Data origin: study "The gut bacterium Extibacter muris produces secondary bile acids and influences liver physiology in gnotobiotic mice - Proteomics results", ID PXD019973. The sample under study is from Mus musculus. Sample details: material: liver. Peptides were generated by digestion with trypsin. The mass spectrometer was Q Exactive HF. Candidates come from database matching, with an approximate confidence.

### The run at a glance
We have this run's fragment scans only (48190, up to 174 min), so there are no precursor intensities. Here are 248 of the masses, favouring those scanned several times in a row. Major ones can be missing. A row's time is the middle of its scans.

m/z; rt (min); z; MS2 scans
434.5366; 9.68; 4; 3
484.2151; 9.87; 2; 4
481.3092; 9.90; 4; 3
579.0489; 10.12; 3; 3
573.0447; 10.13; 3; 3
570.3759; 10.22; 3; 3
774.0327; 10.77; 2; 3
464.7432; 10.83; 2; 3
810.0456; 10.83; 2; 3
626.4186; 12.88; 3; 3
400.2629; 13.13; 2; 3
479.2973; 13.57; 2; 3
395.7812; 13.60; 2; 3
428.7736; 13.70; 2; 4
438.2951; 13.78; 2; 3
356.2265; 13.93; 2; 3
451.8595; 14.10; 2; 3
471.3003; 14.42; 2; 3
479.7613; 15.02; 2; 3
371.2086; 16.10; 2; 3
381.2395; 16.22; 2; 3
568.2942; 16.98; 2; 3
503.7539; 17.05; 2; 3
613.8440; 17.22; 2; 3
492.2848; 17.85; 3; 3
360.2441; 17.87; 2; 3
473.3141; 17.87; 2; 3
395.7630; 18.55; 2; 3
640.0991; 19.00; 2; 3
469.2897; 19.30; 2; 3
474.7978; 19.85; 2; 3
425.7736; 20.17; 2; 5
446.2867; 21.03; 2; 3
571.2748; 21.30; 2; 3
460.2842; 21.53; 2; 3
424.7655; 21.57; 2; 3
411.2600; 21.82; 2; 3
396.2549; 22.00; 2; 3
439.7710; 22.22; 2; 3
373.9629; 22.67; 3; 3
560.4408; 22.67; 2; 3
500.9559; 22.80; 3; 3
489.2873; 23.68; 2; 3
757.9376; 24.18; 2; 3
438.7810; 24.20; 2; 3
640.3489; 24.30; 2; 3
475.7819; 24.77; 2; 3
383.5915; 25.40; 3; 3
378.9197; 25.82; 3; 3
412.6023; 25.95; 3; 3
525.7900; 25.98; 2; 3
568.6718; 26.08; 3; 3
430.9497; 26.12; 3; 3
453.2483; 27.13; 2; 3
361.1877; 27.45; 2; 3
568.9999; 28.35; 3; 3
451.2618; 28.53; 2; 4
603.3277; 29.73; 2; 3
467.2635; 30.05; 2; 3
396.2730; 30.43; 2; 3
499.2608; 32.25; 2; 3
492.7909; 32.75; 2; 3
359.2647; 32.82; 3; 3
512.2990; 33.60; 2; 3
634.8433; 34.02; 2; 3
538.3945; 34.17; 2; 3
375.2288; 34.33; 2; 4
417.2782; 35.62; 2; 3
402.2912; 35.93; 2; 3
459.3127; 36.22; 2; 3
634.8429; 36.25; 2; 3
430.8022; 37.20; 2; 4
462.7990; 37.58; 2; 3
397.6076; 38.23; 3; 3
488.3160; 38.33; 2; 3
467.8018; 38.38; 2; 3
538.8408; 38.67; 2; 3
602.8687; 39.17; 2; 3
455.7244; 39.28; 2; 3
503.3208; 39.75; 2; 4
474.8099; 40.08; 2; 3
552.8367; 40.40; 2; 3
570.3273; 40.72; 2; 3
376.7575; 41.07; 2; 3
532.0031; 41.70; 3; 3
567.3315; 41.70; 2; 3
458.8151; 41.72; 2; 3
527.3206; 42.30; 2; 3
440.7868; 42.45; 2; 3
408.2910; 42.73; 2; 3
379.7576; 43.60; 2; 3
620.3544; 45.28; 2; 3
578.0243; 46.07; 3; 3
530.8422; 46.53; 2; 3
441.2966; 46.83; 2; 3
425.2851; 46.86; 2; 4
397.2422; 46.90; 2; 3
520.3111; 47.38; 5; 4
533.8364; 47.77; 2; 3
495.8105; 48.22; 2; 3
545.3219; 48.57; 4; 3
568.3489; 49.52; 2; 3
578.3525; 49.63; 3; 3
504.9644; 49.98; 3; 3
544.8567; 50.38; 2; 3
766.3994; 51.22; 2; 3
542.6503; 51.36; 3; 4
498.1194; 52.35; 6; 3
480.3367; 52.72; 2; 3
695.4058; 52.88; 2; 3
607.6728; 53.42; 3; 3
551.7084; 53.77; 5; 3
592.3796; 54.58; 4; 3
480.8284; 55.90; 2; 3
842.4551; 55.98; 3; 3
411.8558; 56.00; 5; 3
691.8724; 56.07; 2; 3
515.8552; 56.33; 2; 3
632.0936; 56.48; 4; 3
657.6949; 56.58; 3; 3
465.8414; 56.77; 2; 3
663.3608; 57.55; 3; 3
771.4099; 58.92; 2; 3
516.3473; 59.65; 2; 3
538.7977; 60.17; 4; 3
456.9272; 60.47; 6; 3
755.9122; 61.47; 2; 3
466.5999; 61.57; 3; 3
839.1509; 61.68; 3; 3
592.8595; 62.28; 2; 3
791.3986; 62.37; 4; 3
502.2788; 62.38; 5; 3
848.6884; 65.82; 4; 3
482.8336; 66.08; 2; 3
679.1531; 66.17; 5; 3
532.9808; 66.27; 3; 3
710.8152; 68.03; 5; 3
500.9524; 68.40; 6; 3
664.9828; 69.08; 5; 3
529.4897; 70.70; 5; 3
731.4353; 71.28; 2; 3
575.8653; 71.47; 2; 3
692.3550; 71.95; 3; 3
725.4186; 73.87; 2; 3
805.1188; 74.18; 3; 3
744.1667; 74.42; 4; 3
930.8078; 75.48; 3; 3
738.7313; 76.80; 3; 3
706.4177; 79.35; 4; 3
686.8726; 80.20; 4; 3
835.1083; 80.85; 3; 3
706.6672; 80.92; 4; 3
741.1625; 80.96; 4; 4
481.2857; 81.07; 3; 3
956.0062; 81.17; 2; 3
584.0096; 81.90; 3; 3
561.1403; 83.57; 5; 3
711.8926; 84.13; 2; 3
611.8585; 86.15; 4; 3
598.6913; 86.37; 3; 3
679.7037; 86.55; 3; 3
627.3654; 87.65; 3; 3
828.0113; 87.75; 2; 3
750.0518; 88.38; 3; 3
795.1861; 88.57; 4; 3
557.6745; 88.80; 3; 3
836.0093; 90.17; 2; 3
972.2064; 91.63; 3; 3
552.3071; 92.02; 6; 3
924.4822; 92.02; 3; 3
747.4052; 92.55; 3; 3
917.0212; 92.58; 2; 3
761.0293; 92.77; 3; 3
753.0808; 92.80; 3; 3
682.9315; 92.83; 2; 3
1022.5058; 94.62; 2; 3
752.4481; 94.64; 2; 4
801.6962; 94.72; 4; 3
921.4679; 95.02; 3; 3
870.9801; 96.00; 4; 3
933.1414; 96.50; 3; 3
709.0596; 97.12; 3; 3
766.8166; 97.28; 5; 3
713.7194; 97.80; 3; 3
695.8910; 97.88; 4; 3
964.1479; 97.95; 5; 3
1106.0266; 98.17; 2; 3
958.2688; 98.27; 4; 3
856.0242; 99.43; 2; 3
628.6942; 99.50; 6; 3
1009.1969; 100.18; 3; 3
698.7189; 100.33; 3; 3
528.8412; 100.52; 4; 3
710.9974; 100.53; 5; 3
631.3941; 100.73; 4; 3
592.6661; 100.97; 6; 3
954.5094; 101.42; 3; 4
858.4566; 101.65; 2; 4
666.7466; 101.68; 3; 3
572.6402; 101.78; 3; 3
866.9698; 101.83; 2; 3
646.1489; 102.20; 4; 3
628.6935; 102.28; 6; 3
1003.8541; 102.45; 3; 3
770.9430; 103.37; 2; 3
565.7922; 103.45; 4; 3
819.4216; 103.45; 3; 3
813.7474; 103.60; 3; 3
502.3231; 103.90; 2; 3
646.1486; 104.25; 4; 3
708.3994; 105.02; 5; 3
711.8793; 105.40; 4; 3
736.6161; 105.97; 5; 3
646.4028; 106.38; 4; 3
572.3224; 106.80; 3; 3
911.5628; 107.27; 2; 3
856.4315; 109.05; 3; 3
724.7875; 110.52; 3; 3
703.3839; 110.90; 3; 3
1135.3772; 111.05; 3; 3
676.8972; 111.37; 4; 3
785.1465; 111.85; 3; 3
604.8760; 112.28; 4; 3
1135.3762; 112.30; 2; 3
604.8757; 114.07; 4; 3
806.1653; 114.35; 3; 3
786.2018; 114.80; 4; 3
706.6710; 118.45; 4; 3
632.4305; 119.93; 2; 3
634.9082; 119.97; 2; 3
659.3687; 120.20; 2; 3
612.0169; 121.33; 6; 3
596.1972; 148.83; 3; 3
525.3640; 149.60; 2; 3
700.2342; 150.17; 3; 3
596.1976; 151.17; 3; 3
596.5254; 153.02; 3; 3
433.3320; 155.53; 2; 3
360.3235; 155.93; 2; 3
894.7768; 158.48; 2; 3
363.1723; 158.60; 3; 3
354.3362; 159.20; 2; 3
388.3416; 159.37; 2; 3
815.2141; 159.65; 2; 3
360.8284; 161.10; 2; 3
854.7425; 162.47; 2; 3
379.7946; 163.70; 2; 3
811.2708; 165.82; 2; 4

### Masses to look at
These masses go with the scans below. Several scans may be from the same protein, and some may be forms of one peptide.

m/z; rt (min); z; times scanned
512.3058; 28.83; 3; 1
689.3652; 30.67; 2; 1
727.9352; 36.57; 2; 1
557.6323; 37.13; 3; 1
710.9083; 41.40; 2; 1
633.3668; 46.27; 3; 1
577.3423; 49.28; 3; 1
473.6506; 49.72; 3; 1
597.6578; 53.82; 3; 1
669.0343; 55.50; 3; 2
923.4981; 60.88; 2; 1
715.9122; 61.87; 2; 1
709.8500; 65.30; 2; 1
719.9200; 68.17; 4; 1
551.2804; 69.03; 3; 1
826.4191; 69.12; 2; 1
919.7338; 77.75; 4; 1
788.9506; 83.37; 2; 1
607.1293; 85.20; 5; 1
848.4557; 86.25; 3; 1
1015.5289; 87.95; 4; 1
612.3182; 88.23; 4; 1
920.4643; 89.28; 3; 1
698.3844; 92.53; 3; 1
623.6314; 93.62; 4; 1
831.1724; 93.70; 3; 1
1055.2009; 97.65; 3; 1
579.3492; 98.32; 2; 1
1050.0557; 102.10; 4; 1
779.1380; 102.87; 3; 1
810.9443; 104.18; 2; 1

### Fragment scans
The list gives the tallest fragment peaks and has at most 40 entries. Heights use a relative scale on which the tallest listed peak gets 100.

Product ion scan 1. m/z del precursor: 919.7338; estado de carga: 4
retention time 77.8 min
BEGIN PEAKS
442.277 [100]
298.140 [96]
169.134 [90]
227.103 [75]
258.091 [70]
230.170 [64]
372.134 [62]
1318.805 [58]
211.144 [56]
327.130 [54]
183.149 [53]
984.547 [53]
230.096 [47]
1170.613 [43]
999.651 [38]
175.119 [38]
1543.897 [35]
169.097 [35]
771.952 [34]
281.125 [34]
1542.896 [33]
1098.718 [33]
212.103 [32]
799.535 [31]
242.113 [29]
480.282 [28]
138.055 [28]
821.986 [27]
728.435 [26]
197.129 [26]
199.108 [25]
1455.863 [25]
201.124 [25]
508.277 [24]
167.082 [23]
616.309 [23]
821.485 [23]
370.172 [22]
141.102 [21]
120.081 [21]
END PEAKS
Peptide: VTGTQFPEAPLPVPC[Carbamidomethyl]NPNDVSHGYVTVK[TMT6plex]PGIR [0.90]
Interpreted peaks: 175.12 y1 +R, 442.28 y4 +PGI, 799.54 y5 +K[TMT6plex], 999.65 y7 +TV, 1098.72 y8 +V, 1318.81 y10 +GY, 1455.86 y11 +H, 728.44 y11²⁺, 1542.90 y12 +S, 771.95 y12²⁺, 821.49 y13²⁺ +V, 984.55 y16²⁺ +PND, 201.12 b2 +VT, 616.31 b6-H2O, 298.14 int PEA, 327.13 int PND, 372.13 int PC[Carbamidomethyl]N, 508.28 int PEAPL, 120.08 imm. F, 230.17 tag ion, 821.99 y13²⁺ M+1, 1543.90 y12 M+1

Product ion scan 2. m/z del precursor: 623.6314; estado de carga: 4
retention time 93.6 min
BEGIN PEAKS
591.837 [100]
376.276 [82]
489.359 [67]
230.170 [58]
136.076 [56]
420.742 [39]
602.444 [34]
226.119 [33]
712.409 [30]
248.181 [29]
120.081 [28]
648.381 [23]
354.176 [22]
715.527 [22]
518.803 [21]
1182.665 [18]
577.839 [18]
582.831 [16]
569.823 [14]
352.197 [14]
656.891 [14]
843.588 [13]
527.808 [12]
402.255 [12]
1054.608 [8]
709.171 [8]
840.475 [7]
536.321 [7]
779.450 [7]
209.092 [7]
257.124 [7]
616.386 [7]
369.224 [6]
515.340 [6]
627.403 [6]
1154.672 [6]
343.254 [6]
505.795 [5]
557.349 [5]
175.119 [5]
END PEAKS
Peptide: [TMT6plex]-LRPEDITQIQPQQLLLK[TMT6plex] [0.99]
Interpreted peaks: 376.28 y1 +K[TMT6plex], 489.36 y2 +L, 602.44 y3 +L, 715.53 y4 +L, 843.59 y5 +Q, 343.25 b1 +[TMT6plex]-L, 840.48 b5, 420.74 b5²⁺, 1054.61 b7 +IT, 527.81 b7²⁺, 1182.67 b8 +Q, 591.84 b8²⁺, 648.38 b9²⁺ +I, 712.41 b10²⁺ +Q, 518.80 b7-H2O²⁺, 582.83 b8-H2O²⁺, 1154.67 a8, 226.12 int QP, 257.12 int QQ, 354.18 int QPQ, 230.17 tag ion

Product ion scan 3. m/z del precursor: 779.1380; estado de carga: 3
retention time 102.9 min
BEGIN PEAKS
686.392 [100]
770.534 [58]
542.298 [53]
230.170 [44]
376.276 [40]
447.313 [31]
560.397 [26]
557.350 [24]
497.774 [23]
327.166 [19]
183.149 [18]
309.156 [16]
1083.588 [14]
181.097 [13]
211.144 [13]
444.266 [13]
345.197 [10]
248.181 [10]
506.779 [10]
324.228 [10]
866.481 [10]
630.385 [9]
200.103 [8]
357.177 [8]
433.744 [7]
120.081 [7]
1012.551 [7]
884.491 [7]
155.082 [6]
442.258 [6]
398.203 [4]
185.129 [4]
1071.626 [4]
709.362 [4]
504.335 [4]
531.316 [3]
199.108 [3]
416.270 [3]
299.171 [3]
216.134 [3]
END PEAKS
Peptide: [TMT6plex]-DVLEPTQALAAGAVPILAK[TMT6plex] [0.99]
Interpreted peaks: 376.28 y1 +K[TMT6plex], 447.31 y2 +A, 560.40 y3 +L, 770.53 y5 +PI, 345.20 b1 +[TMT6plex]-D, 444.27 b2 +V, 557.35 b3 +L, 686.39 b4 +E, 884.49 b6 +PT, 1012.55 b7 +Q, 1083.59 b8 +A, 866.48 b6-H2O, 416.27 a2, 181.10 int PT-H2O, 183.15 int PI-CO, 185.13 int AL, 199.11 int PT, 200.10 int QA, 211.14 int PI, 299.17 int AGAV, 309.16 int PTQ-H2O, 324.23 int PIL, 327.17 int PTQ, 398.20 int PTQA, 230.17 tag ion

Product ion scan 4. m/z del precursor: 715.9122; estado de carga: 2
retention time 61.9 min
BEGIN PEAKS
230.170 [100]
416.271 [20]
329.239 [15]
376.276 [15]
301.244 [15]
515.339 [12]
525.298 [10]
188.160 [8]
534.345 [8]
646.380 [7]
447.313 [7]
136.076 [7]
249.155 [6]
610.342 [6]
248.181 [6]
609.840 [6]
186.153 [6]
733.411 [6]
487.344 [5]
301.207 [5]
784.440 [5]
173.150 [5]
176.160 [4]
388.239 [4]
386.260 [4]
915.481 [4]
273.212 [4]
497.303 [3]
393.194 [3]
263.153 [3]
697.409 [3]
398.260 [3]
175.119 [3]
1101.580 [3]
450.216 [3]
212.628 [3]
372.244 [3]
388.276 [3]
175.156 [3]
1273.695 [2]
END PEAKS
Peptide: unassigned

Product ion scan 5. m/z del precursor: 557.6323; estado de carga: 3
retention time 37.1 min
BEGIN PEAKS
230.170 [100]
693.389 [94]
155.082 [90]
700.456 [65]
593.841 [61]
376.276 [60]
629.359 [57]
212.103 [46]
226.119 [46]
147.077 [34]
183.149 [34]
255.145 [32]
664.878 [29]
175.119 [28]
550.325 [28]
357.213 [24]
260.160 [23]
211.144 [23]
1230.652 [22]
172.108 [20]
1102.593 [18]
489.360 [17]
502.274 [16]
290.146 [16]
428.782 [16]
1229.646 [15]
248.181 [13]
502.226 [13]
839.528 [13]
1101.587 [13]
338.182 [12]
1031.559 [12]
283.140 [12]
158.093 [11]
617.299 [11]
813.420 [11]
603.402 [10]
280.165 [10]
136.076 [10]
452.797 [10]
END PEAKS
Peptide: MGPGAASGGERPNLK[TMT6plex] [0.99]
Interpreted peaks: 376.28 y1 +K[TMT6plex], 489.36 y2 +L, 603.40 y3 +N, 700.46 y4 +P, 428.78 y5²⁺ +R, 550.33 y8²⁺ +GGE, 593.84 y9²⁺ +S, 629.36 y10²⁺ +A, 664.88 y11²⁺ +A, 693.39 y12²⁺ +G, 839.53 y5-NH3, 212.10 int GPG, 226.12 int PGA, 283.14 int GPGA, 230.17 tag ion

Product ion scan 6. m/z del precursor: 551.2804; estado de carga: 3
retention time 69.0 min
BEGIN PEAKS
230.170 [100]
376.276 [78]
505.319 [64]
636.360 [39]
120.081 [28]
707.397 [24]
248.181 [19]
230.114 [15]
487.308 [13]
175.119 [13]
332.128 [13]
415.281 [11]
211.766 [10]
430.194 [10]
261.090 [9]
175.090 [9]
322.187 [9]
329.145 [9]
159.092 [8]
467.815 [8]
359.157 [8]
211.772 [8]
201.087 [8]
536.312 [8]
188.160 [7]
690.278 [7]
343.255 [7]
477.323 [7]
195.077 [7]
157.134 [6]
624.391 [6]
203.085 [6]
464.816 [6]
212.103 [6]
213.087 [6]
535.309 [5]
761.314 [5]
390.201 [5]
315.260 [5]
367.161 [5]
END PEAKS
Peptide: TQEAMEAALAMEK[TMT6plex] [0.99]
Interpreted peaks: 376.28 y1 +K[TMT6plex], 505.32 y2 +E, 636.36 y3 +M, 707.40 y4 +A, 230.11 b2 +TQ, 359.16 b3 +E, 430.19 b4 +A, 690.28 b6 +ME, 761.31 b7 +A, 487.31 y2-H2O, 212.10 b2-H2O, 213.09 b2-NH3, 175.09 int AM-CO, 201.09 int EA, 203.09 int AM, 261.09 int ME, 329.15 int QEA, 332.13 int EAM, 230.17 tag ion

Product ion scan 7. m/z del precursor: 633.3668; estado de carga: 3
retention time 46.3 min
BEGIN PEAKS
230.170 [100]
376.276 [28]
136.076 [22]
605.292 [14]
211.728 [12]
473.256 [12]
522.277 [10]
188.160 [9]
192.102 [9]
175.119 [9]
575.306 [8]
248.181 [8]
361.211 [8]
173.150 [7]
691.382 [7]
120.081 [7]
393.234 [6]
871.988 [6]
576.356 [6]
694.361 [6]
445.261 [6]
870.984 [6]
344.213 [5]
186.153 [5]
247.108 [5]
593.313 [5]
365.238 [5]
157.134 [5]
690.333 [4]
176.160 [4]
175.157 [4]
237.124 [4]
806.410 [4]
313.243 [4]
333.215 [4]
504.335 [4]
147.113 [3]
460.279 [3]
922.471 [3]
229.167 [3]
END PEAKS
Peptide: [TMT6plex]-YEATVEENK[TMT6plex]K[TMT6plex] [0.99]
Interpreted peaks: 376.28 y1 +K[TMT6plex], 393.23 b1 +[TMT6plex]-Y, 522.28 b2 +E, 593.31 b3 +A, 694.36 b4 +T, 922.47 b6 +VE, 575.31 b3-H2O, 365.24 a1, 136.08 imm. Y, 230.17 tag ion

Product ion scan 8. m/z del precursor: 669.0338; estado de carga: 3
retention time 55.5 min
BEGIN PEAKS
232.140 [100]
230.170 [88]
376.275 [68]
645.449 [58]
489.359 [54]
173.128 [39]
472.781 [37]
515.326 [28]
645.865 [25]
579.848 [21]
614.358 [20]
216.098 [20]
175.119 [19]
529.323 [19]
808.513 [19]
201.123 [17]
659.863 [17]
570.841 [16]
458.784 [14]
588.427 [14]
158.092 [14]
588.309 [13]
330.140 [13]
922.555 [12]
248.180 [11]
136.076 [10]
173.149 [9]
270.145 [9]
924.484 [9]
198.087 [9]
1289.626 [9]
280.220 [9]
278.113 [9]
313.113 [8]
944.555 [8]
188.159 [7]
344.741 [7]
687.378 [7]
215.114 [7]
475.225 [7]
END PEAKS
Peptide: [TMT6plex]-K[TMT6plex]EGGGGITC[Carbamidomethyl]VLQDGR [0.99]
Interpreted peaks: 175.12 y1 +R, 232.14 y2 +G, 475.23 y4 +QD, 588.31 y5 +L, 687.38 y6 +V, 1289.63 y13, 944.56 b6, 472.78 b6²⁺, 529.32 b7²⁺ +I, 579.85 b8²⁺ +T, 659.86 b9²⁺ +C[Carbamidomethyl], 158.09 y1-NH3, 215.11 y2-NH3, 330.14 y3-NH3, 570.84 b8-H2O²⁺, 230.17 tag ion

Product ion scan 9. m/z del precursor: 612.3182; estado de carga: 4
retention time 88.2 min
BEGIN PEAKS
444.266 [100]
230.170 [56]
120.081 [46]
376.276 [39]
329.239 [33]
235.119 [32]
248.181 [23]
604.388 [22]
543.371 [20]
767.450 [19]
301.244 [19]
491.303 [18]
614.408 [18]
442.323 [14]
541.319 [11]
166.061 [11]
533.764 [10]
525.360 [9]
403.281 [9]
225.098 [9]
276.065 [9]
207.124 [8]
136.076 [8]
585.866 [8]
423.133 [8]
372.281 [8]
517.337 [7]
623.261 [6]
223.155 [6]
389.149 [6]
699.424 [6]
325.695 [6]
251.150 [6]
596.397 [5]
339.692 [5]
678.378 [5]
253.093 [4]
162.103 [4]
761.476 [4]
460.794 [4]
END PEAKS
Peptide: [TMT6plex]-VDPHLC[Carbamidomethyl]DFLESHYLDK[TMT6plex] [0.99]
Interpreted peaks: 376.28 y1 +K[TMT6plex], 491.30 y2 +D, 604.39 y3 +L, 767.45 y4 +Y, 329.24 b1 +[TMT6plex]-V, 444.27 b2 +D, 541.32 b3 +P, 678.38 b4 +H, 339.69 b4²⁺, 533.76 b7²⁺ +LC[Carbamidomethyl]D, 301.24 a1, 207.12 int PH-CO, 223.16 int HL-CO, 225.10 int SH, 235.12 int PH, 251.15 int HL, 276.07 int C[Carbamidomethyl]D, 389.15 int LC[Carbamidomethyl]D, 423.13 int C[Carbamidomethyl]DF, 623.26 int PHLC[Carbamidomethyl]D, 120.08 imm. F, 136.08 imm. Y, 230.17 tag ion

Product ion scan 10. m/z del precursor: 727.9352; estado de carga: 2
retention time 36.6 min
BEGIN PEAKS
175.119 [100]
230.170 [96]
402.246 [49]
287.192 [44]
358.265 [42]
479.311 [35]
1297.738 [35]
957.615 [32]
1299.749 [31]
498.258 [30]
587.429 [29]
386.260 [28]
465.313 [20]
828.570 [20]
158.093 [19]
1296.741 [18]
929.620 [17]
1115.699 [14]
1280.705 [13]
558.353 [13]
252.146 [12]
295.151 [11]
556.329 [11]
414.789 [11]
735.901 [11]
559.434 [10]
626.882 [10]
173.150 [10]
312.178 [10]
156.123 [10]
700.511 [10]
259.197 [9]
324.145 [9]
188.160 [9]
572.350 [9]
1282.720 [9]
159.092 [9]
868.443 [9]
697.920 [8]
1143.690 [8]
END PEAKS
Peptide: [TMT6plex]-K[TMT6plex]IQEWHR [0.99]
Interpreted peaks: 175.12 y1 +R, 312.18 y2 +H, 498.26 y3 +W, 868.44 y6 +IQE, 587.43 b1 +[TMT6plex]-K[TMT6plex], 700.51 b2 +I, 828.57 b3 +Q, 957.62 b4 +E, 479.31 b4²⁺, 1143.69 b5 +W, 572.35 b5²⁺, 158.09 y1-NH3, 295.15 y2-NH3, 559.43 a1, 929.62 a4, 1115.70 a5, 159.09 imm. W, 230.17 tag ion

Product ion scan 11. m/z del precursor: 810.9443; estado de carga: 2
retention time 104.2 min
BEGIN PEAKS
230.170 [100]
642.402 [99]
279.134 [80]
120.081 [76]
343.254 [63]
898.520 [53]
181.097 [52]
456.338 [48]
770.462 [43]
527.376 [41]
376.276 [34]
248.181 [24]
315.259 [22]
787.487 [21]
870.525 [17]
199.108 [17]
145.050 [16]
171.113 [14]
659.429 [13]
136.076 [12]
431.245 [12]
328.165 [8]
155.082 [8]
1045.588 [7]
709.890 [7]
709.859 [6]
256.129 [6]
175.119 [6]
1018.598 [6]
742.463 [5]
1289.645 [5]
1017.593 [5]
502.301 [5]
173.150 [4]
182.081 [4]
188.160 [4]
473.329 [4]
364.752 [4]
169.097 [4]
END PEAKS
Peptide: [TMT6plex]-LLADQQFPTVPY [0.99]
Interpreted peaks: 182.08 y1 +Y, 279.13 y2 +P, 343.25 b1 +[TMT6plex]-L, 456.34 b2 +L, 527.38 b3 +A, 642.40 b4 +D, 770.46 b5 +Q, 898.52 b6 +Q, 1045.59 b7 +F, 315.26 a1, 742.46 a5, 870.53 a6, 1017.59 a7, 171.11 int PT-CO, 181.10 int PT-H2O, 199.11 int PT, 120.08 imm. F, 136.08 imm. Y, 230.17 tag ion, 1018.60 a7 M+1

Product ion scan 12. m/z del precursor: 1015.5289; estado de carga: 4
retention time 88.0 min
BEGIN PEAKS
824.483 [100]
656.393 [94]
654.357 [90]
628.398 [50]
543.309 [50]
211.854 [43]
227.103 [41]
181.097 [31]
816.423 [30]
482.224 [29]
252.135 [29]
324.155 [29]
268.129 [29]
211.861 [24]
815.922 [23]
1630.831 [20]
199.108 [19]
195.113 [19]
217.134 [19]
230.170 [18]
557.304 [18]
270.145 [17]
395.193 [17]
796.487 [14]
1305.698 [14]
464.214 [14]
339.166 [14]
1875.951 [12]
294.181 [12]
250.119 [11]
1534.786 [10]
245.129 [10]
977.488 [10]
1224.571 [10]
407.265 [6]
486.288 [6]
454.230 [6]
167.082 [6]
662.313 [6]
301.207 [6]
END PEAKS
Peptide: [TMT6plex]-AGQGIPAPPEASPTAVPEPSTPFPPVLASGMSHPPPTSR [0.90]
Interpreted peaks: 557.30 y5, 654.36 y6 +P, 1224.57 y12, 1630.83 y16, 815.92 y16²⁺, 301.21 b1 +[TMT6plex]-A, 486.29 b3 +GQ, 543.31 b4 +G, 656.39 b5 +I, 824.48 b7 +PA, 1305.70 b12, 628.40 a5, 796.49 a7, 181.10 int PT-H2O, 195.11 int PP, 199.11 int PT, 217.13 int PF-CO, 227.10 int PE, 245.13 int PF, 252.14 int PTA-H2O, 270.15 int PTA, 294.18 int PPV, 324.16 int PPE, 395.19 int APPE, 407.27 int PPVL, 482.22 int PPEAS, 230.17 tag ion, 816.42 y16²⁺ M+1

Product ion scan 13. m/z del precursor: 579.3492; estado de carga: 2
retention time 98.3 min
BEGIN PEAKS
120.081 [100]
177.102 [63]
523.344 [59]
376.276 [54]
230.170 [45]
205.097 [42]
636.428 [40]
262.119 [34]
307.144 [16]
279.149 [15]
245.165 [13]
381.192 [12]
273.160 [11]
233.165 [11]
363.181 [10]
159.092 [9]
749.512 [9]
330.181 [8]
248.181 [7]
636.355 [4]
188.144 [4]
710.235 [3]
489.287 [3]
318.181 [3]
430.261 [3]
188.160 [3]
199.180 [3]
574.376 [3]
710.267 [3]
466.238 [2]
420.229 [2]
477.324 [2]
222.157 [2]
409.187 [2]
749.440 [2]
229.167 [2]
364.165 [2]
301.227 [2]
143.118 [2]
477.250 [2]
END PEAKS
Peptide: GFGFILFK[TMT6plex] [0.99]
Interpreted peaks: 376.28 y1 +K[TMT6plex], 523.34 y2 +F, 636.43 y3 +L, 749.51 y4 +I, 205.10 b2 +GF, 262.12 b3 +G, 409.19 b4 +F, 177.10 a2, 381.19 a4, 318.18 int GFI, 120.08 imm. F, 230.17 tag ion

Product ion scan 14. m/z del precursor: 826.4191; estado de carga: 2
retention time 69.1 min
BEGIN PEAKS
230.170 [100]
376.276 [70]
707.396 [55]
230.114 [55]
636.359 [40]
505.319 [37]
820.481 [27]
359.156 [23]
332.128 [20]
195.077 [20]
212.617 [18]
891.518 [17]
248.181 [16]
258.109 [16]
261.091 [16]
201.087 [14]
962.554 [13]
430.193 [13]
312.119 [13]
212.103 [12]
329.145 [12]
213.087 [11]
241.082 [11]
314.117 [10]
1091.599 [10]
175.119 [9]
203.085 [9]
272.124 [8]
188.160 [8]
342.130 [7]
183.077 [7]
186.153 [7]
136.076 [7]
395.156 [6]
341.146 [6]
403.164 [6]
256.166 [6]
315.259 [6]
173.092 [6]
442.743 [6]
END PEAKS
The same neutral mass as scan 6, at another charge and at about the same time. Recurring here: scan 6's b2, b3, b4, y1, y2, y3 and y4.
Peptide: TQEAMEAALAMEK[TMT6plex] [0.99]
Interpreted peaks: 376.28 y1 +K[TMT6plex], 505.32 y2 +E, 636.36 y3 +M, 707.40 y4 +A, 820.48 y5 +L, 891.52 y6 +A, 962.55 y7 +A, 1091.60 y8 +E, 230.11 b2 +TQ, 359.16 b3 +E, 430.19 b4 +A, 212.10 b2-H2O, 213.09 b2-NH3, 341.15 b3-H2O, 342.13 b3-NH3, 173.09 int EA-CO, 183.08 int EA-H2O, 201.09 int EA, 203.09 int AM, 256.17 int AAL, 258.11 int QE, 261.09 int ME, 272.12 int EAA, 314.12 int EAM-H2O, 329.15 int QEA, 332.13 int EAM, 403.16 int AMEA, 230.17 tag ion

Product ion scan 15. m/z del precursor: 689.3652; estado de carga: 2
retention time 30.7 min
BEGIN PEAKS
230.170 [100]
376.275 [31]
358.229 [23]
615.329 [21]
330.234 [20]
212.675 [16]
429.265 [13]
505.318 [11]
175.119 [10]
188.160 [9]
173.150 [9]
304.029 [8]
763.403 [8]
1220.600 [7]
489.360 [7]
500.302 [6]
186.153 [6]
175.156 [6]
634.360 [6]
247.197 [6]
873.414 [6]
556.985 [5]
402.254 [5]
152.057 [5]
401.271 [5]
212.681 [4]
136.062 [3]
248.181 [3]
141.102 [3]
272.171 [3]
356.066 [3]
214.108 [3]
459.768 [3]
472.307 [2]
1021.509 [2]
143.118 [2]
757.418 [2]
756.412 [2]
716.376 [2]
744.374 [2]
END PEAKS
Peptide: [TMT6plex]-QAADEEEK[TMT6plex] [0.99]
Interpreted peaks: 376.28 y1 +K[TMT6plex], 505.32 y2 +E, 634.36 y3 +E, 763.40 y4 +E, 358.23 b1 +[TMT6plex]-Q, 429.27 b2 +A, 500.30 b3 +A, 615.33 b4 +D, 744.37 b5 +E, 873.41 b6 +E, 330.23 a1, 401.27 a2, 472.31 a3, 716.38 a5, 230.17 tag ion

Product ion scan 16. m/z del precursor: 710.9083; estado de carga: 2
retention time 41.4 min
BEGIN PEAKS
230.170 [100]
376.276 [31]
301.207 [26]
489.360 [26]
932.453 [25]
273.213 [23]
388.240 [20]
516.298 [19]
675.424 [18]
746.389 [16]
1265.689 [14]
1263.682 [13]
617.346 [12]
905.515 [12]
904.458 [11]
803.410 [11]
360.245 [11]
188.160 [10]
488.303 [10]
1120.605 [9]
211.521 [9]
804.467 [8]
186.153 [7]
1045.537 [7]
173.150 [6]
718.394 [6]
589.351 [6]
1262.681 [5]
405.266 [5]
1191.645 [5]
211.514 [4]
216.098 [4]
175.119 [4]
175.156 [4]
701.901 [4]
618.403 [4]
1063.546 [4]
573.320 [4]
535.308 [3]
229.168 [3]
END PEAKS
Peptide: [TMT6plex]-ASQTEGELK[TMT6plex] [0.99]
Interpreted peaks: 376.28 y1 +K[TMT6plex], 489.36 y2 +L, 618.40 y3 +E, 675.42 y4 +G, 804.47 y5 +E, 905.52 y6 +T, 1120.61 y8 +SQ, 301.21 b1 +[TMT6plex]-A, 388.24 b2 +S, 516.30 b3 +Q, 617.35 b4 +T, 746.39 b5 +E, 803.41 b6 +G, 932.45 b7 +E, 1045.54 b8 +L, 273.21 a1, 360.25 a2, 488.30 a3, 589.35 a4, 718.39 a5, 904.46 a7, 701.90 precursor-H2O²⁺, 216.10 int SQ, 230.17 tag ion

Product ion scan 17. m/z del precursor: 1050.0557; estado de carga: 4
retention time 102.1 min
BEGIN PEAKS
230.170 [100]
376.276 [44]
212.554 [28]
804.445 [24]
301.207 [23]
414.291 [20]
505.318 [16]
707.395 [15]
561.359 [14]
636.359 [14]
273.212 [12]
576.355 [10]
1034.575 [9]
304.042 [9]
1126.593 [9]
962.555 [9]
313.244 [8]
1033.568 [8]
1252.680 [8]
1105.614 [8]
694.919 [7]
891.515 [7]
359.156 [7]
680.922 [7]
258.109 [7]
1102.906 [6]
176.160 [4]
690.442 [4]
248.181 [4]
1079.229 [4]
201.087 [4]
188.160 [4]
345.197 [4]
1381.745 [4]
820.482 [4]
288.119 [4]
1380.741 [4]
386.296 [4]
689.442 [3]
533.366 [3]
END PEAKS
Peptide: [TMT6plex]-ALFQDVQK[TMT6plex]PSQ[Deamidated]DEWGK[TMT6plex]TQEAMEAALAMEK[TMT6plex] [0.50] or [TMT6plex]-ALFQDVQK[TMT6plex]PSQDEWGK[TMT6plex]TQEAMEAALAMEK[TMT6plex] with an M+1 precursor [0.35]
A deamidated peptide is hard to tell from a heavier isotope of the unmodified one.
Interpreted peaks, assuming the first: 376.28 y1 +K[TMT6plex], 505.32 y2 +E, 636.36 y3 +M, 707.40 y4 +A, 820.48 y5 +L, 891.52 y6 +A, 962.56 y7 +A, 1126.59 y16²⁺, 301.21 b1 +[TMT6plex]-A, 414.29 b2 +L, 561.36 b3 +F, 804.45 b5 +QD, 694.92 b8²⁺ +VQK[TMT6plex], 1079.23 b22³⁺, 1102.91 b23³⁺ +A, 345.20 y4-H2O²⁺, 273.21 a1, 386.30 a2, 533.37 a3, 201.09 int EA, 258.11 int QE, 359.16 int TQE, 230.17 tag ion

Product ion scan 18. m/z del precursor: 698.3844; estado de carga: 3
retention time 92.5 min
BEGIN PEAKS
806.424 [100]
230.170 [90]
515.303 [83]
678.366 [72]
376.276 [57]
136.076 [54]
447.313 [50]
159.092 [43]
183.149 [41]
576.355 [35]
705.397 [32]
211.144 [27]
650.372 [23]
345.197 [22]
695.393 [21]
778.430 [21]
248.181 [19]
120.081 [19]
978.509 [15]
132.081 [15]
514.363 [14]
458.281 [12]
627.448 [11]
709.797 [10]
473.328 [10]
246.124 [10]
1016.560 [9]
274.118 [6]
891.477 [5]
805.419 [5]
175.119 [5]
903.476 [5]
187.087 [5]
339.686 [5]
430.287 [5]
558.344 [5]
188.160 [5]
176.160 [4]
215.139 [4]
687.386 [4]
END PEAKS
Peptide: [TMT6plex]-DLGYQPLVSWEEAK[TMT6plex] [0.99]
Interpreted peaks: 376.28 y1 +K[TMT6plex], 447.31 y2 +A, 576.36 y3 +E, 705.40 y4 +E, 891.48 y5 +W, 978.51 y6 +S, 345.20 b1 +[TMT6plex]-D, 458.28 b2 +L, 515.30 b3 +G, 678.37 b4 +Y, 806.42 b5 +Q, 903.48 b6 +P, 1016.56 b7 +L, 558.34 y3-H2O, 687.39 y4-H2O, 430.29 a2, 650.37 a4, 778.43 a5, 183.15 int PL-CO, 211.14 int PL, 246.12 int SW-CO, 274.12 int SW, 136.08 imm. Y, 159.09 imm. W, 230.17 tag ion

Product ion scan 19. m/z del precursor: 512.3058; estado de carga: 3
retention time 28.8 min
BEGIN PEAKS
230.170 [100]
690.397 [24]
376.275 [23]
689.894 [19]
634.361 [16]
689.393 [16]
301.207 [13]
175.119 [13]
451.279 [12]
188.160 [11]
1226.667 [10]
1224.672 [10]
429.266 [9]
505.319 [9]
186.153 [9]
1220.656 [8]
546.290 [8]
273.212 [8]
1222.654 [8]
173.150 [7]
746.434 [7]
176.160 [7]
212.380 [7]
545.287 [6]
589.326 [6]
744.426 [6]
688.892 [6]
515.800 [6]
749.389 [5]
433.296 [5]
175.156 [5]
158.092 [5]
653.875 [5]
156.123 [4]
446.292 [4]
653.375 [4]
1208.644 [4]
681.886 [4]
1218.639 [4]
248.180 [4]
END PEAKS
Peptide: [TMT6plex]-AQK[TMT6plex]DEEK[TMT6plex] [0.99]
Interpreted peaks: 376.28 y1 +K[TMT6plex], 505.32 y2 +E, 634.36 y3 +E, 749.39 y4 +D, 301.21 b1 +[TMT6plex]-A, 429.27 b2 +Q, 451.28 b4²⁺ +K[TMT6plex]D, 515.80 b5²⁺ +E, 273.21 a1, 230.17 tag ion

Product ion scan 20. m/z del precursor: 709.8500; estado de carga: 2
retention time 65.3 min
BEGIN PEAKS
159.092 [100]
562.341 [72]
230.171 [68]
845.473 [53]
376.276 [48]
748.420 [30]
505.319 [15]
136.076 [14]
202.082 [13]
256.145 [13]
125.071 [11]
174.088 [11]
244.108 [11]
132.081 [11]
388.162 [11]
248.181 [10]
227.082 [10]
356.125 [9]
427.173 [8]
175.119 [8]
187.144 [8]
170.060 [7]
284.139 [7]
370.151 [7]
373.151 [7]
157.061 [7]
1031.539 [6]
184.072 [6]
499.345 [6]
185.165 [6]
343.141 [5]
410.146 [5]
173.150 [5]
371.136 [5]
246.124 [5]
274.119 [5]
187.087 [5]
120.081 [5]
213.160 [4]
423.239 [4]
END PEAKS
Peptide: NSWGEPWGEK[TMT6plex] [0.99]
Interpreted peaks: 376.28 y1 +K[TMT6plex], 505.32 y2 +E, 562.34 y3 +G, 748.42 y4 +W, 845.47 y5 +P, 423.24 y5²⁺, 1031.54 y7 +GE, 202.08 b2 +NS, 388.16 b3 +W, 184.07 b2-H2O, 370.15 b3-H2O, 371.14 b3-NH3, 427.17 b4-H2O, 174.09 a2, 244.11 int WG, 246.12 int SW-CO, 256.15 int PW-CO, 274.12 int SW, 284.14 int PW, 373.15 int WGE, 159.09 imm. W, 230.17 tag ion

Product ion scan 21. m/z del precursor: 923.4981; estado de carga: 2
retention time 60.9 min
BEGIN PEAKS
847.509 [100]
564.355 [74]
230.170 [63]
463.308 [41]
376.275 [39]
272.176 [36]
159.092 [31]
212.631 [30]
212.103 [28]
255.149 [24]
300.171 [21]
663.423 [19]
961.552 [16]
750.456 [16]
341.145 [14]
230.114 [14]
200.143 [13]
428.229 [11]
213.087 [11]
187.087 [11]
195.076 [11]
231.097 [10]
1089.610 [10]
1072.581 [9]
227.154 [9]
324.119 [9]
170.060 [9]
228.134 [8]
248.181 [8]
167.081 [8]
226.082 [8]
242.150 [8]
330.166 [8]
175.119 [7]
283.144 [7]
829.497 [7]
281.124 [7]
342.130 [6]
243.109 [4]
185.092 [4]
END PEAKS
Peptide: WLQTEVQNPSVTSK[TMT6plex] [0.99]
Interpreted peaks: 376.28 y1 +K[TMT6plex], 463.31 y2 +S, 564.36 y3 +T, 663.42 y4 +V, 750.46 y5 +S, 847.51 y6 +P, 961.55 y7 +N, 1089.61 y8 +Q, 300.17 b2 +WL, 428.23 b3 +Q, 829.50 y6-H2O, 1072.58 y8-NH3, 272.18 a2, 167.08 int PS-H2O, 185.09 int PS, 212.10 int NP, 213.09 int TE-H2O, 228.13 int VQ, 230.11 int QT, 231.10 int TE, 242.15 int LQ, 243.11 int QN, 330.17 int TEV, 159.09 imm. W, 230.17 tag ion

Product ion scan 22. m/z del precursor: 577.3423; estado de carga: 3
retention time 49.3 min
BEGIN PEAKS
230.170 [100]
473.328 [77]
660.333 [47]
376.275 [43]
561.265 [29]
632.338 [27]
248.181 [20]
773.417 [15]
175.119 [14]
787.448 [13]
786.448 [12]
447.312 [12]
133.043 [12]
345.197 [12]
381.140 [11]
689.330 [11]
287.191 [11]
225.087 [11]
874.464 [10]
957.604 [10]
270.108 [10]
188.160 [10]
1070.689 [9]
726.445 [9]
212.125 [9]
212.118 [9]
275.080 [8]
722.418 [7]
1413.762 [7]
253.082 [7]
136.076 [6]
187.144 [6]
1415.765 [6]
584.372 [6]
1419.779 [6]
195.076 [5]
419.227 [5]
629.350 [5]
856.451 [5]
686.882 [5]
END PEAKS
Peptide: [TMT6plex]-GC[Carbamidomethyl]GGVITLNRPK[TMT6plex] [0.99]
Interpreted peaks: 376.28 y1 +K[TMT6plex], 473.33 y2 +P, 957.60 y6, 1070.69 y7 +I, 722.42 y11²⁺, 287.19 b1 +[TMT6plex]-G, 561.27 b4 +C[Carbamidomethyl]GG, 660.33 b5 +V, 773.42 b6 +I, 874.46 b7 +T, 629.35 b10²⁺ +LNR, 726.45 y4-NH3, 856.45 b7-H2O, 419.23 a2, 632.34 a5, 275.08 int C[Carbamidomethyl]GG, 133.04 imm. C(cam), 230.17 tag ion

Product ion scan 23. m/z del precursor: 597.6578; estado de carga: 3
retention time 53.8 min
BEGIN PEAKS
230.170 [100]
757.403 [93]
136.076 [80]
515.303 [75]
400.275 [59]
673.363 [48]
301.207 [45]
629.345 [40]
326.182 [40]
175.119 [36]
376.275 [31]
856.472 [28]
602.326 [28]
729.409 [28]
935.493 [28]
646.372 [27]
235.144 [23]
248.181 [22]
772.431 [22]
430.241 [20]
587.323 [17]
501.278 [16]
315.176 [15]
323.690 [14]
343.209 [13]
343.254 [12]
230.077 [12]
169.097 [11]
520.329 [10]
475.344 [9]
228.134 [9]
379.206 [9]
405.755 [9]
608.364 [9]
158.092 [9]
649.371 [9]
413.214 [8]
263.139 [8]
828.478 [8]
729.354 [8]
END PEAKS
Peptide: [TMT6plex]-AVDNQVYVATASPAR [0.99]
Interpreted peaks: 175.12 y1 +R, 343.21 y3 +PA, 430.24 y4 +S, 501.28 y5 +A, 602.33 y6 +T, 673.36 y7 +A, 772.43 y8 +V, 935.49 y9 +Y, 301.21 b1 +[TMT6plex]-A, 400.28 b2 +V, 515.30 b3 +D, 629.35 b4 +N, 757.40 b5 +Q, 856.47 b6 +V, 158.09 y1-NH3, 326.18 y3-NH3, 413.21 y4-NH3, 729.41 a5, 828.48 a6, 169.10 int PA, 228.13 int QV, 230.08 int DN, 235.14 int VY-CO, 263.14 int VY, 136.08 imm. Y, 230.17 tag ion

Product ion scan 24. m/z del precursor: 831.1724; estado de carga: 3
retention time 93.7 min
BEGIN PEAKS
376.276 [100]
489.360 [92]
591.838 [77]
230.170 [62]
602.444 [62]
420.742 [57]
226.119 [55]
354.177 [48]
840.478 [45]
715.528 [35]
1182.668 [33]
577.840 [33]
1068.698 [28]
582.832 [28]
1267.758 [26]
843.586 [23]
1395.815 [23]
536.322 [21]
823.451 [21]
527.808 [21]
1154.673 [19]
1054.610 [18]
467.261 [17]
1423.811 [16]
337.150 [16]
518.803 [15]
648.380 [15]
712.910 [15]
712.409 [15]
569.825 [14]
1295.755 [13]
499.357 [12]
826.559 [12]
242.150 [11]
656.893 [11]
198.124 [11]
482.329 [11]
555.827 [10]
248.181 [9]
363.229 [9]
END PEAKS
The same neutral mass as scan 2, in a different charge state and at about the same time. Shared peaks include scan 2's b8²⁺, b9²⁺, b10²⁺, y1, y2, y3, y4 and y5.
Peptide: [TMT6plex]-LRPEDITQIQPQQLLLK[TMT6plex] [0.99]
Interpreted peaks: 376.28 y1 +K[TMT6plex], 489.36 y2 +L, 602.44 y3 +L, 715.53 y4 +L, 843.59 y5 +Q, 1068.70 y7 +PQ, 499.36 b2 +[TMT6plex]-LR, 363.23 b4²⁺ +PE, 840.48 b5 +D, 420.74 b5²⁺, 1054.61 b7 +IT, 527.81 b7²⁺, 1182.67 b8 +Q, 591.84 b8²⁺, 1295.76 b9 +I, 648.38 b9²⁺, 1423.81 b10 +Q, 712.41 b10²⁺, 826.56 y5-NH3, 482.33 b2-NH3, 823.45 b5-NH3, 518.80 b7-H2O²⁺, 582.83 b8-H2O²⁺, 1154.67 a8, 1267.76 a9, 1395.82 a10, 198.12 int QP-CO, 226.12 int QP, 242.15 int QI, 354.18 int QPQ, 467.26 int QIQP, 230.17 tag ion, 712.91 b10²⁺ M+1

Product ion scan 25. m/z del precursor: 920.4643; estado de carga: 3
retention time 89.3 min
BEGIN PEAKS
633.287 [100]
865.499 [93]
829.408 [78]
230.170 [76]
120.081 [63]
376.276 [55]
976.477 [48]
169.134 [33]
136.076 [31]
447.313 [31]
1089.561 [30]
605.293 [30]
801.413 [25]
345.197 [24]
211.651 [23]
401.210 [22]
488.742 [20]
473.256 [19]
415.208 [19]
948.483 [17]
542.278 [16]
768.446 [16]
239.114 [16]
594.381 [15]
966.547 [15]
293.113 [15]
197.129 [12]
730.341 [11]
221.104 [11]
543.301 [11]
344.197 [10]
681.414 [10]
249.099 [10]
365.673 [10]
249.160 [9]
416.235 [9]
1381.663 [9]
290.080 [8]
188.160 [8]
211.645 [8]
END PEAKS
Peptide: [TMT6plex]-DAGC[Carbamidomethyl]PVFLYEFQHTPSSFAK[TMT6plex] [0.99]
Interpreted peaks: 376.28 y1 +K[TMT6plex], 447.31 y2 +A, 594.38 y3 +F, 681.41 y4 +S, 768.45 y5 +S, 865.50 y6 +P, 966.55 y7 +T, 345.20 b1 +[TMT6plex]-D, 416.24 b2 +A, 473.26 b3 +G, 633.29 b4 +C[Carbamidomethyl], 730.34 b5 +P, 829.41 b6 +V, 976.48 b7 +F, 1089.56 b8 +L, 1381.66 b10 +YE, 543.30 y8-H2O²⁺, 605.29 a4, 801.41 a6, 948.48 a7, 169.13 int PV-CO, 197.13 int PV, 221.10 int HT-H2O, 239.11 int HT, 293.11 int YE, 344.20 int PVF, 120.08 imm. F, 136.08 imm. Y, 230.17 tag ion

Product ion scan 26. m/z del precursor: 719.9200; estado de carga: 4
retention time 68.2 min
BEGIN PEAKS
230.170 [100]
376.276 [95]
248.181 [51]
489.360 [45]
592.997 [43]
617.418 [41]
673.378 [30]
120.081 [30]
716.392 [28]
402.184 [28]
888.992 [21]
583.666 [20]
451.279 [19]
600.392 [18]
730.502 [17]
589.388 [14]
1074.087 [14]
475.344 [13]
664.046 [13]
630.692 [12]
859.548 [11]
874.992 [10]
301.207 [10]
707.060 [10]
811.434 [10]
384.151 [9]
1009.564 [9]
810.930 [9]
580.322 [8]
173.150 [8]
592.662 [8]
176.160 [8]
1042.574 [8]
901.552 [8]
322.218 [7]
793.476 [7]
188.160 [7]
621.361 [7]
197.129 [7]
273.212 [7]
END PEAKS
Compared with scan 19, this peptide measures about 1341.76 Da heavier. The peaks in common include that scan's b1, b4²⁺ and y1.
Peptide: [TMT6plex]-AQK[TMT6plex]DEEK[TMT6plex]MEIQEIQLK[TMT6plex] [0.99]
Interpreted peaks: 376.28 y1 +K[TMT6plex], 489.36 y2 +L, 617.42 y3 +Q, 730.50 y4 +I, 859.55 y5 +E, 301.21 b1 +[TMT6plex]-A, 901.55 b4 +QK[TMT6plex]D, 451.28 b4²⁺, 580.32 b6²⁺ +EE, 888.99 b9²⁺ +K[TMT6plex]ME, 593.00 b9³⁺, 630.69 b10³⁺ +I, 1009.56 b11²⁺ +Q, 673.38 b11³⁺, 1074.09 b12²⁺ +E, 716.39 b12³⁺, 600.39 y3-NH3, 273.21 a1, 230.17 tag ion

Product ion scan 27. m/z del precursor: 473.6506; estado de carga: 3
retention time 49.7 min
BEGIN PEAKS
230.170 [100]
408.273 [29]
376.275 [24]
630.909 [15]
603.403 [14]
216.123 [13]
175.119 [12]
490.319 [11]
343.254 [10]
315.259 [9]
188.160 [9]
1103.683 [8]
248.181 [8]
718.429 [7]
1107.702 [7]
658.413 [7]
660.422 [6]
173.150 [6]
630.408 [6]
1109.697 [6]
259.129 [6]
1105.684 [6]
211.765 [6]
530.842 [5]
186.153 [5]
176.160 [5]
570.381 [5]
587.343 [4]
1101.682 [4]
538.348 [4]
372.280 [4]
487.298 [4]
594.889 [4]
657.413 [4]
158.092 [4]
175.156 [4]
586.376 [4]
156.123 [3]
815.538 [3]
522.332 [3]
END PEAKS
Peptide: [TMT6plex]-IFLK[TMT6plex]PVSR with an M+1 precursor [0.90]
Interpreted peaks: 175.12 y1 +R, 815.54 y5, 408.27 y5²⁺, 538.35 y7²⁺ +FL, 343.25 b1 +[TMT6plex]-I, 490.32 b2 +F, 603.40 b3 +L, 158.09 y1-NH3, 570.38 b6-NH3²⁺, 315.26 a1, 230.17 tag ion

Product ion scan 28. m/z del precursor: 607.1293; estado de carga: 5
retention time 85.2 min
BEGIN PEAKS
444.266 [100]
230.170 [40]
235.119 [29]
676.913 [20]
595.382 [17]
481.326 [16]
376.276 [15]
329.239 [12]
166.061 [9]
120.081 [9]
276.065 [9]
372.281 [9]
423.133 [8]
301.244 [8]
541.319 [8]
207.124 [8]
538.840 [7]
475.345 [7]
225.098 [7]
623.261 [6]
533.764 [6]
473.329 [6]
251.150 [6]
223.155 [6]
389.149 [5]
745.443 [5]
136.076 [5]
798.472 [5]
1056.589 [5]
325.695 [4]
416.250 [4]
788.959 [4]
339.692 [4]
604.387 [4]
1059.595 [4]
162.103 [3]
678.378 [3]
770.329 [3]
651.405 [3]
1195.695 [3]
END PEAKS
Relative to scan 9, this peptide measures about 585.37 Da heavier. Shared peaks include that scan's b1, b2, b3, b4, b4²⁺, b7²⁺ and y1.
Peptide: [TMT6plex]-VDPHLC[Carbamidomethyl]DFLESHYLDK[TMT6plex]EVK[TMT6plex] [0.99]
Interpreted peaks: 376.28 y1 +K[TMT6plex], 475.35 y2 +V, 604.39 y3 +E, 481.33 y4²⁺ +K[TMT6plex], 538.84 y5²⁺ +D, 595.38 y6²⁺ +L, 676.91 y7²⁺ +Y, 745.44 y8²⁺ +H, 788.96 y9²⁺ +S, 329.24 b1 +[TMT6plex]-V, 444.27 b2 +D, 541.32 b3 +P, 678.38 b4 +H, 339.69 b4²⁺, 533.76 b7²⁺ +LC[Carbamidomethyl]D, 301.24 a1, 207.12 int PH-CO, 223.16 int HL-CO, 225.10 int SH, 235.12 int PH, 251.15 int HL, 276.07 int C[Carbamidomethyl]D, 389.15 int LC[Carbamidomethyl]D, 423.13 int C[Carbamidomethyl]DF, 623.26 int PHLC[Carbamidomethyl]D, 770.33 int PHLC[Carbamidomethyl]DF, 120.08 imm. F, 136.08 imm. Y, 230.17 tag ion

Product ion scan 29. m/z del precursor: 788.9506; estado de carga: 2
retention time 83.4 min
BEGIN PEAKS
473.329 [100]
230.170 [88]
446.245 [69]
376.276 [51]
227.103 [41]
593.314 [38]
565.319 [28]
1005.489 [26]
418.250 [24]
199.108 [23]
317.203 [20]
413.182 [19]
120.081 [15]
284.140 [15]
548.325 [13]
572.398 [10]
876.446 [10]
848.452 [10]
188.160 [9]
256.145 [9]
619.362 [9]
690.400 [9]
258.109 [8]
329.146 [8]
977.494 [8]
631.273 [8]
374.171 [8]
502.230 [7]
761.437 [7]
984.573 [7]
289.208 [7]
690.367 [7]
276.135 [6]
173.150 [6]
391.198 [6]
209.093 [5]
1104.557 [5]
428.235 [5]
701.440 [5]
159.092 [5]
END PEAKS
Peptide: [TMT6plex]-SEFPWEVPK[TMT6plex] [0.90]
Interpreted peaks: 376.28 y1 +K[TMT6plex], 473.33 y2 +P, 572.40 y3 +V, 701.44 y4 +E, 984.57 y6 +PW, 317.20 b1 +[TMT6plex]-S, 446.25 b2 +E, 593.31 b3 +F, 690.37 b4 +P, 876.45 b5 +W, 1005.49 b6 +E, 1104.56 b7 +V, 428.24 b2-H2O, 289.21 a1, 418.25 a2, 565.32 a3, 848.45 a5, 977.49 a6, 256.15 int PW-CO, 284.14 int PW, 374.17 int EFP, 413.18 int PWE, 120.08 imm. F, 159.09 imm. W, 230.17 tag ion

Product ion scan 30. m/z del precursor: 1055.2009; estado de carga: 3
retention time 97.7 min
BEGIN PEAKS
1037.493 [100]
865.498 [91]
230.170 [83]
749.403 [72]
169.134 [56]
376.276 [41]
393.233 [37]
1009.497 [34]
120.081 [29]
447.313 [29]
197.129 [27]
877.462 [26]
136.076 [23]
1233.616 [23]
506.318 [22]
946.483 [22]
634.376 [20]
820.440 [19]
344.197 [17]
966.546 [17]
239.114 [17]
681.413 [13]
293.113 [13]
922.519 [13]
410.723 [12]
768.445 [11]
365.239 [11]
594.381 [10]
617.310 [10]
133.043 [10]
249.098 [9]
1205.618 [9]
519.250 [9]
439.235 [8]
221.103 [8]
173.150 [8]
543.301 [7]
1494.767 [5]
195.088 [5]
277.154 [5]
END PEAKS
Against scan 25, the neutral mass is about 404.21 Da heavier. The peaks in common include that scan's y1, y2, y3, y4, y5, y6 and y7. Moved by the same mass: that scan's b1 to 749.40 (b4 here), b2 to 820.44 (b5 here), b3 to 877.46 (b6 here), b4 to 1037.49 (b7 here), b6 to 1233.62 (b9 here).
Peptide: [TMT6plex]-YLQDAGC[Carbamidomethyl]PVFLYEFQHTPSSFAK[TMT6plex] [0.99]
Interpreted peaks: 376.28 y1 +K[TMT6plex], 447.31 y2 +A, 594.38 y3 +F, 681.41 y4 +S, 768.45 y5 +S, 865.50 y6 +P, 966.55 y7 +T, 393.23 b1 +[TMT6plex]-Y, 506.32 b2 +L, 634.38 b3 +Q, 749.40 b4 +D, 820.44 b5 +A, 877.46 b6 +G, 1037.49 b7 +C[Carbamidomethyl], 1233.62 b9 +PV, 543.30 y8-H2O²⁺, 365.24 a1, 1009.50 a7, 1205.62 a9, 169.13 int PV-CO, 197.13 int PV, 221.10 int HT-H2O, 239.11 int HT, 277.15 int LY, 293.11 int YE, 344.20 int PVF, 120.08 imm. F, 133.04 imm. C(cam), 136.08 imm. Y, 230.17 tag ion

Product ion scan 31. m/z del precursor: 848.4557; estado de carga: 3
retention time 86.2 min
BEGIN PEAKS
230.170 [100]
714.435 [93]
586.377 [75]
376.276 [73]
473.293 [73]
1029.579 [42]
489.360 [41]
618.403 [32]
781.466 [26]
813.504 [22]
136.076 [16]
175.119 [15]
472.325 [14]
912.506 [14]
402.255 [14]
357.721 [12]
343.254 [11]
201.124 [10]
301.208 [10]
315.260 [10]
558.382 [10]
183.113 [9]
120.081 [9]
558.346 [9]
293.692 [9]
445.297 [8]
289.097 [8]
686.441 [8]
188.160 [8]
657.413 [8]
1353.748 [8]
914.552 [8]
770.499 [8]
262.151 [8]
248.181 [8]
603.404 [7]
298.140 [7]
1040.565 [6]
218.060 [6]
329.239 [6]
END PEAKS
Peptide: [TMT6plex]-ATAIQVTDISGGC[Carbamidomethyl]GAMYEIK[TMT6plex] [0.90]
Interpreted peaks: 376.28 y1 +K[TMT6plex], 489.36 y2 +I, 618.40 y3 +E, 781.47 y4 +Y, 912.51 y5 +M, 1040.57 y7 +GA, 301.21 b1 +[TMT6plex]-A, 402.26 b2 +T, 473.29 b3 +A, 586.38 b4 +I, 714.44 b5 +Q, 813.50 b6 +V, 914.55 b7 +T, 1029.58 b8 +D, 445.30 a3, 558.38 a4, 686.44 a5, 183.11 int VT-H2O, 201.12 int VT, 218.06 int GC[Carbamidomethyl], 289.10 int C[Carbamidomethyl]GA, 136.08 imm. Y, 230.17 tag ion

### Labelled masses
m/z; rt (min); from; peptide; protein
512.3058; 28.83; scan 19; [TMT6plex]-AQK[TMT6plex]DEEK[TMT6plex]; Tpm1
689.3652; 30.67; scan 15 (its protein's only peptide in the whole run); [TMT6plex]-QAADEEEK[TMT6plex]; Prrc2a (rests on one peptide)
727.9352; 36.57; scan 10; [TMT6plex]-K[TMT6plex]IQEWHR; Ces3a (or a close relative)
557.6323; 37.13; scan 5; MGPGAASGGERPNLK[TMT6plex]; Rab1b
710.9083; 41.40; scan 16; [TMT6plex]-ASQTEGELK[TMT6plex]; Bola3
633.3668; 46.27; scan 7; [TMT6plex]-YEATVEENK[TMT6plex]K[TMT6plex]; Mycbp
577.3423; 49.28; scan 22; [TMT6plex]-GC[Carbamidomethyl]GGVITLNRPK[TMT6plex]; Hibch
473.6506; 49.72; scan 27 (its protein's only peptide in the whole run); [TMT6plex]-IFLK[TMT6plex]PVSR with an M+1 precursor; RIKEN cDNA 4933436I01 gene (Q9D3T1) (rests on one peptide)
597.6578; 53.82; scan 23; [TMT6plex]-AVDNQVYVATASPAR; Nit2
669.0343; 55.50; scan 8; [TMT6plex]-K[TMT6plex]EGGGGITC[Carbamidomethyl]VLQDGR; Cpox
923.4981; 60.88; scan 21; WLQTEVQNPSVTSK[TMT6plex]; Ephx2
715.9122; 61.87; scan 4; unlabelled; -
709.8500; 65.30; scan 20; NSWGEPWGEK[TMT6plex]; Ctsz
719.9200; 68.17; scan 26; [TMT6plex]-AQK[TMT6plex]DEEK[TMT6plex]MEIQEIQLK[TMT6plex]; Tpm1
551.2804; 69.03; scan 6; TQEAMEAALAMEK[TMT6plex]; Ftl1
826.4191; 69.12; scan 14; TQEAMEAALAMEK[TMT6plex]; Ftl1
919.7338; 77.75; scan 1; VTGTQFPEAPLPVPC[Carbamidomethyl]NPNDVSHGYVTVK[TMT6plex]PGIR; Ephx2
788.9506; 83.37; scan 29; [TMT6plex]-SEFPWEVPK[TMT6plex]; Mat1a
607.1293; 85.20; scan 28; [TMT6plex]-VDPHLC[Carbamidomethyl]DFLESHYLDK[TMT6plex]EVK[TMT6plex]; a variant or close relative of Ftl1
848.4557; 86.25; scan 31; [TMT6plex]-ATAIQVTDISGGC[Carbamidomethyl]GAMYEIK[TMT6plex]; Bola3
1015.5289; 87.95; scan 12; [TMT6plex]-AGQGIPAPPEASPTAVPEPSTPFPPVLASGMSHPPPTSR; Rad23a
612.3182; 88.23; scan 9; [TMT6plex]-VDPHLC[Carbamidomethyl]DFLESHYLDK[TMT6plex]; a variant or close relative of Ftl1
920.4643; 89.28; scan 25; [TMT6plex]-DAGC[Carbamidomethyl]PVFLYEFQHTPSSFAK[TMT6plex]; Ces3a (or a close relative)
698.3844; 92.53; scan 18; [TMT6plex]-DLGYQPLVSWEEAK[TMT6plex]; Hsd3b5
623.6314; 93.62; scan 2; [TMT6plex]-LRPEDITQIQPQQLLLK[TMT6plex]; Itgb1
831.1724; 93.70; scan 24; [TMT6plex]-LRPEDITQIQPQQLLLK[TMT6plex]; Itgb1
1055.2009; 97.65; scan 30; [TMT6plex]-YLQDAGC[Carbamidomethyl]PVFLYEFQHTPSSFAK[TMT6plex]; Ces3a
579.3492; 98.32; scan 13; GFGFILFK[TMT6plex]; Hnrnpab
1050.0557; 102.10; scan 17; [TMT6plex]-ALFQDVQK[TMT6plex]PSQ[Deamidated]DEWGK[TMT6plex]TQEAMEAALAMEK[TMT6plex] (uncertain); Ftl1
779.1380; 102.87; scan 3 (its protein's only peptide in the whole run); [TMT6plex]-DVLEPTQALAAGAVPILAK[TMT6plex]; Akap12 (rests on one peptide)
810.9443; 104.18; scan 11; [TMT6plex]-LLADQQFPTVPY; Ces3b

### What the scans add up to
- Scans 1 and 21: 2 peptides of Bifunctional epoxide hydrolase 2 (Ephx2, P34914). These scans cover residues 216-247 and 540-553 of its 554 residues.
- Scans 6, 9, 14, 17 and 28: 4 peptides of Ferritin light chain 1 (Ftl1, P29391) or of its close relatives.
- Scans 10, 25 and 30: 3 peptides of Carboxylesterase 3A (Ces3a, Q63880). These scans cover residues 428-450 and 554-560 of its 571 residues. 2 of the peptides could also come from a close relative.
- Scans 16 and 31: 2 peptides of BolA-like protein 3 (Bola3, Q8CEI1). These scans cover residues 30-38 and 50-69 of its 110 residues.
- Scans 19 and 26: 2 peptides of Tropomyosin alpha-1 chain (Tpm1, P58771). These scans cover residues 134-149 of its 284 residues.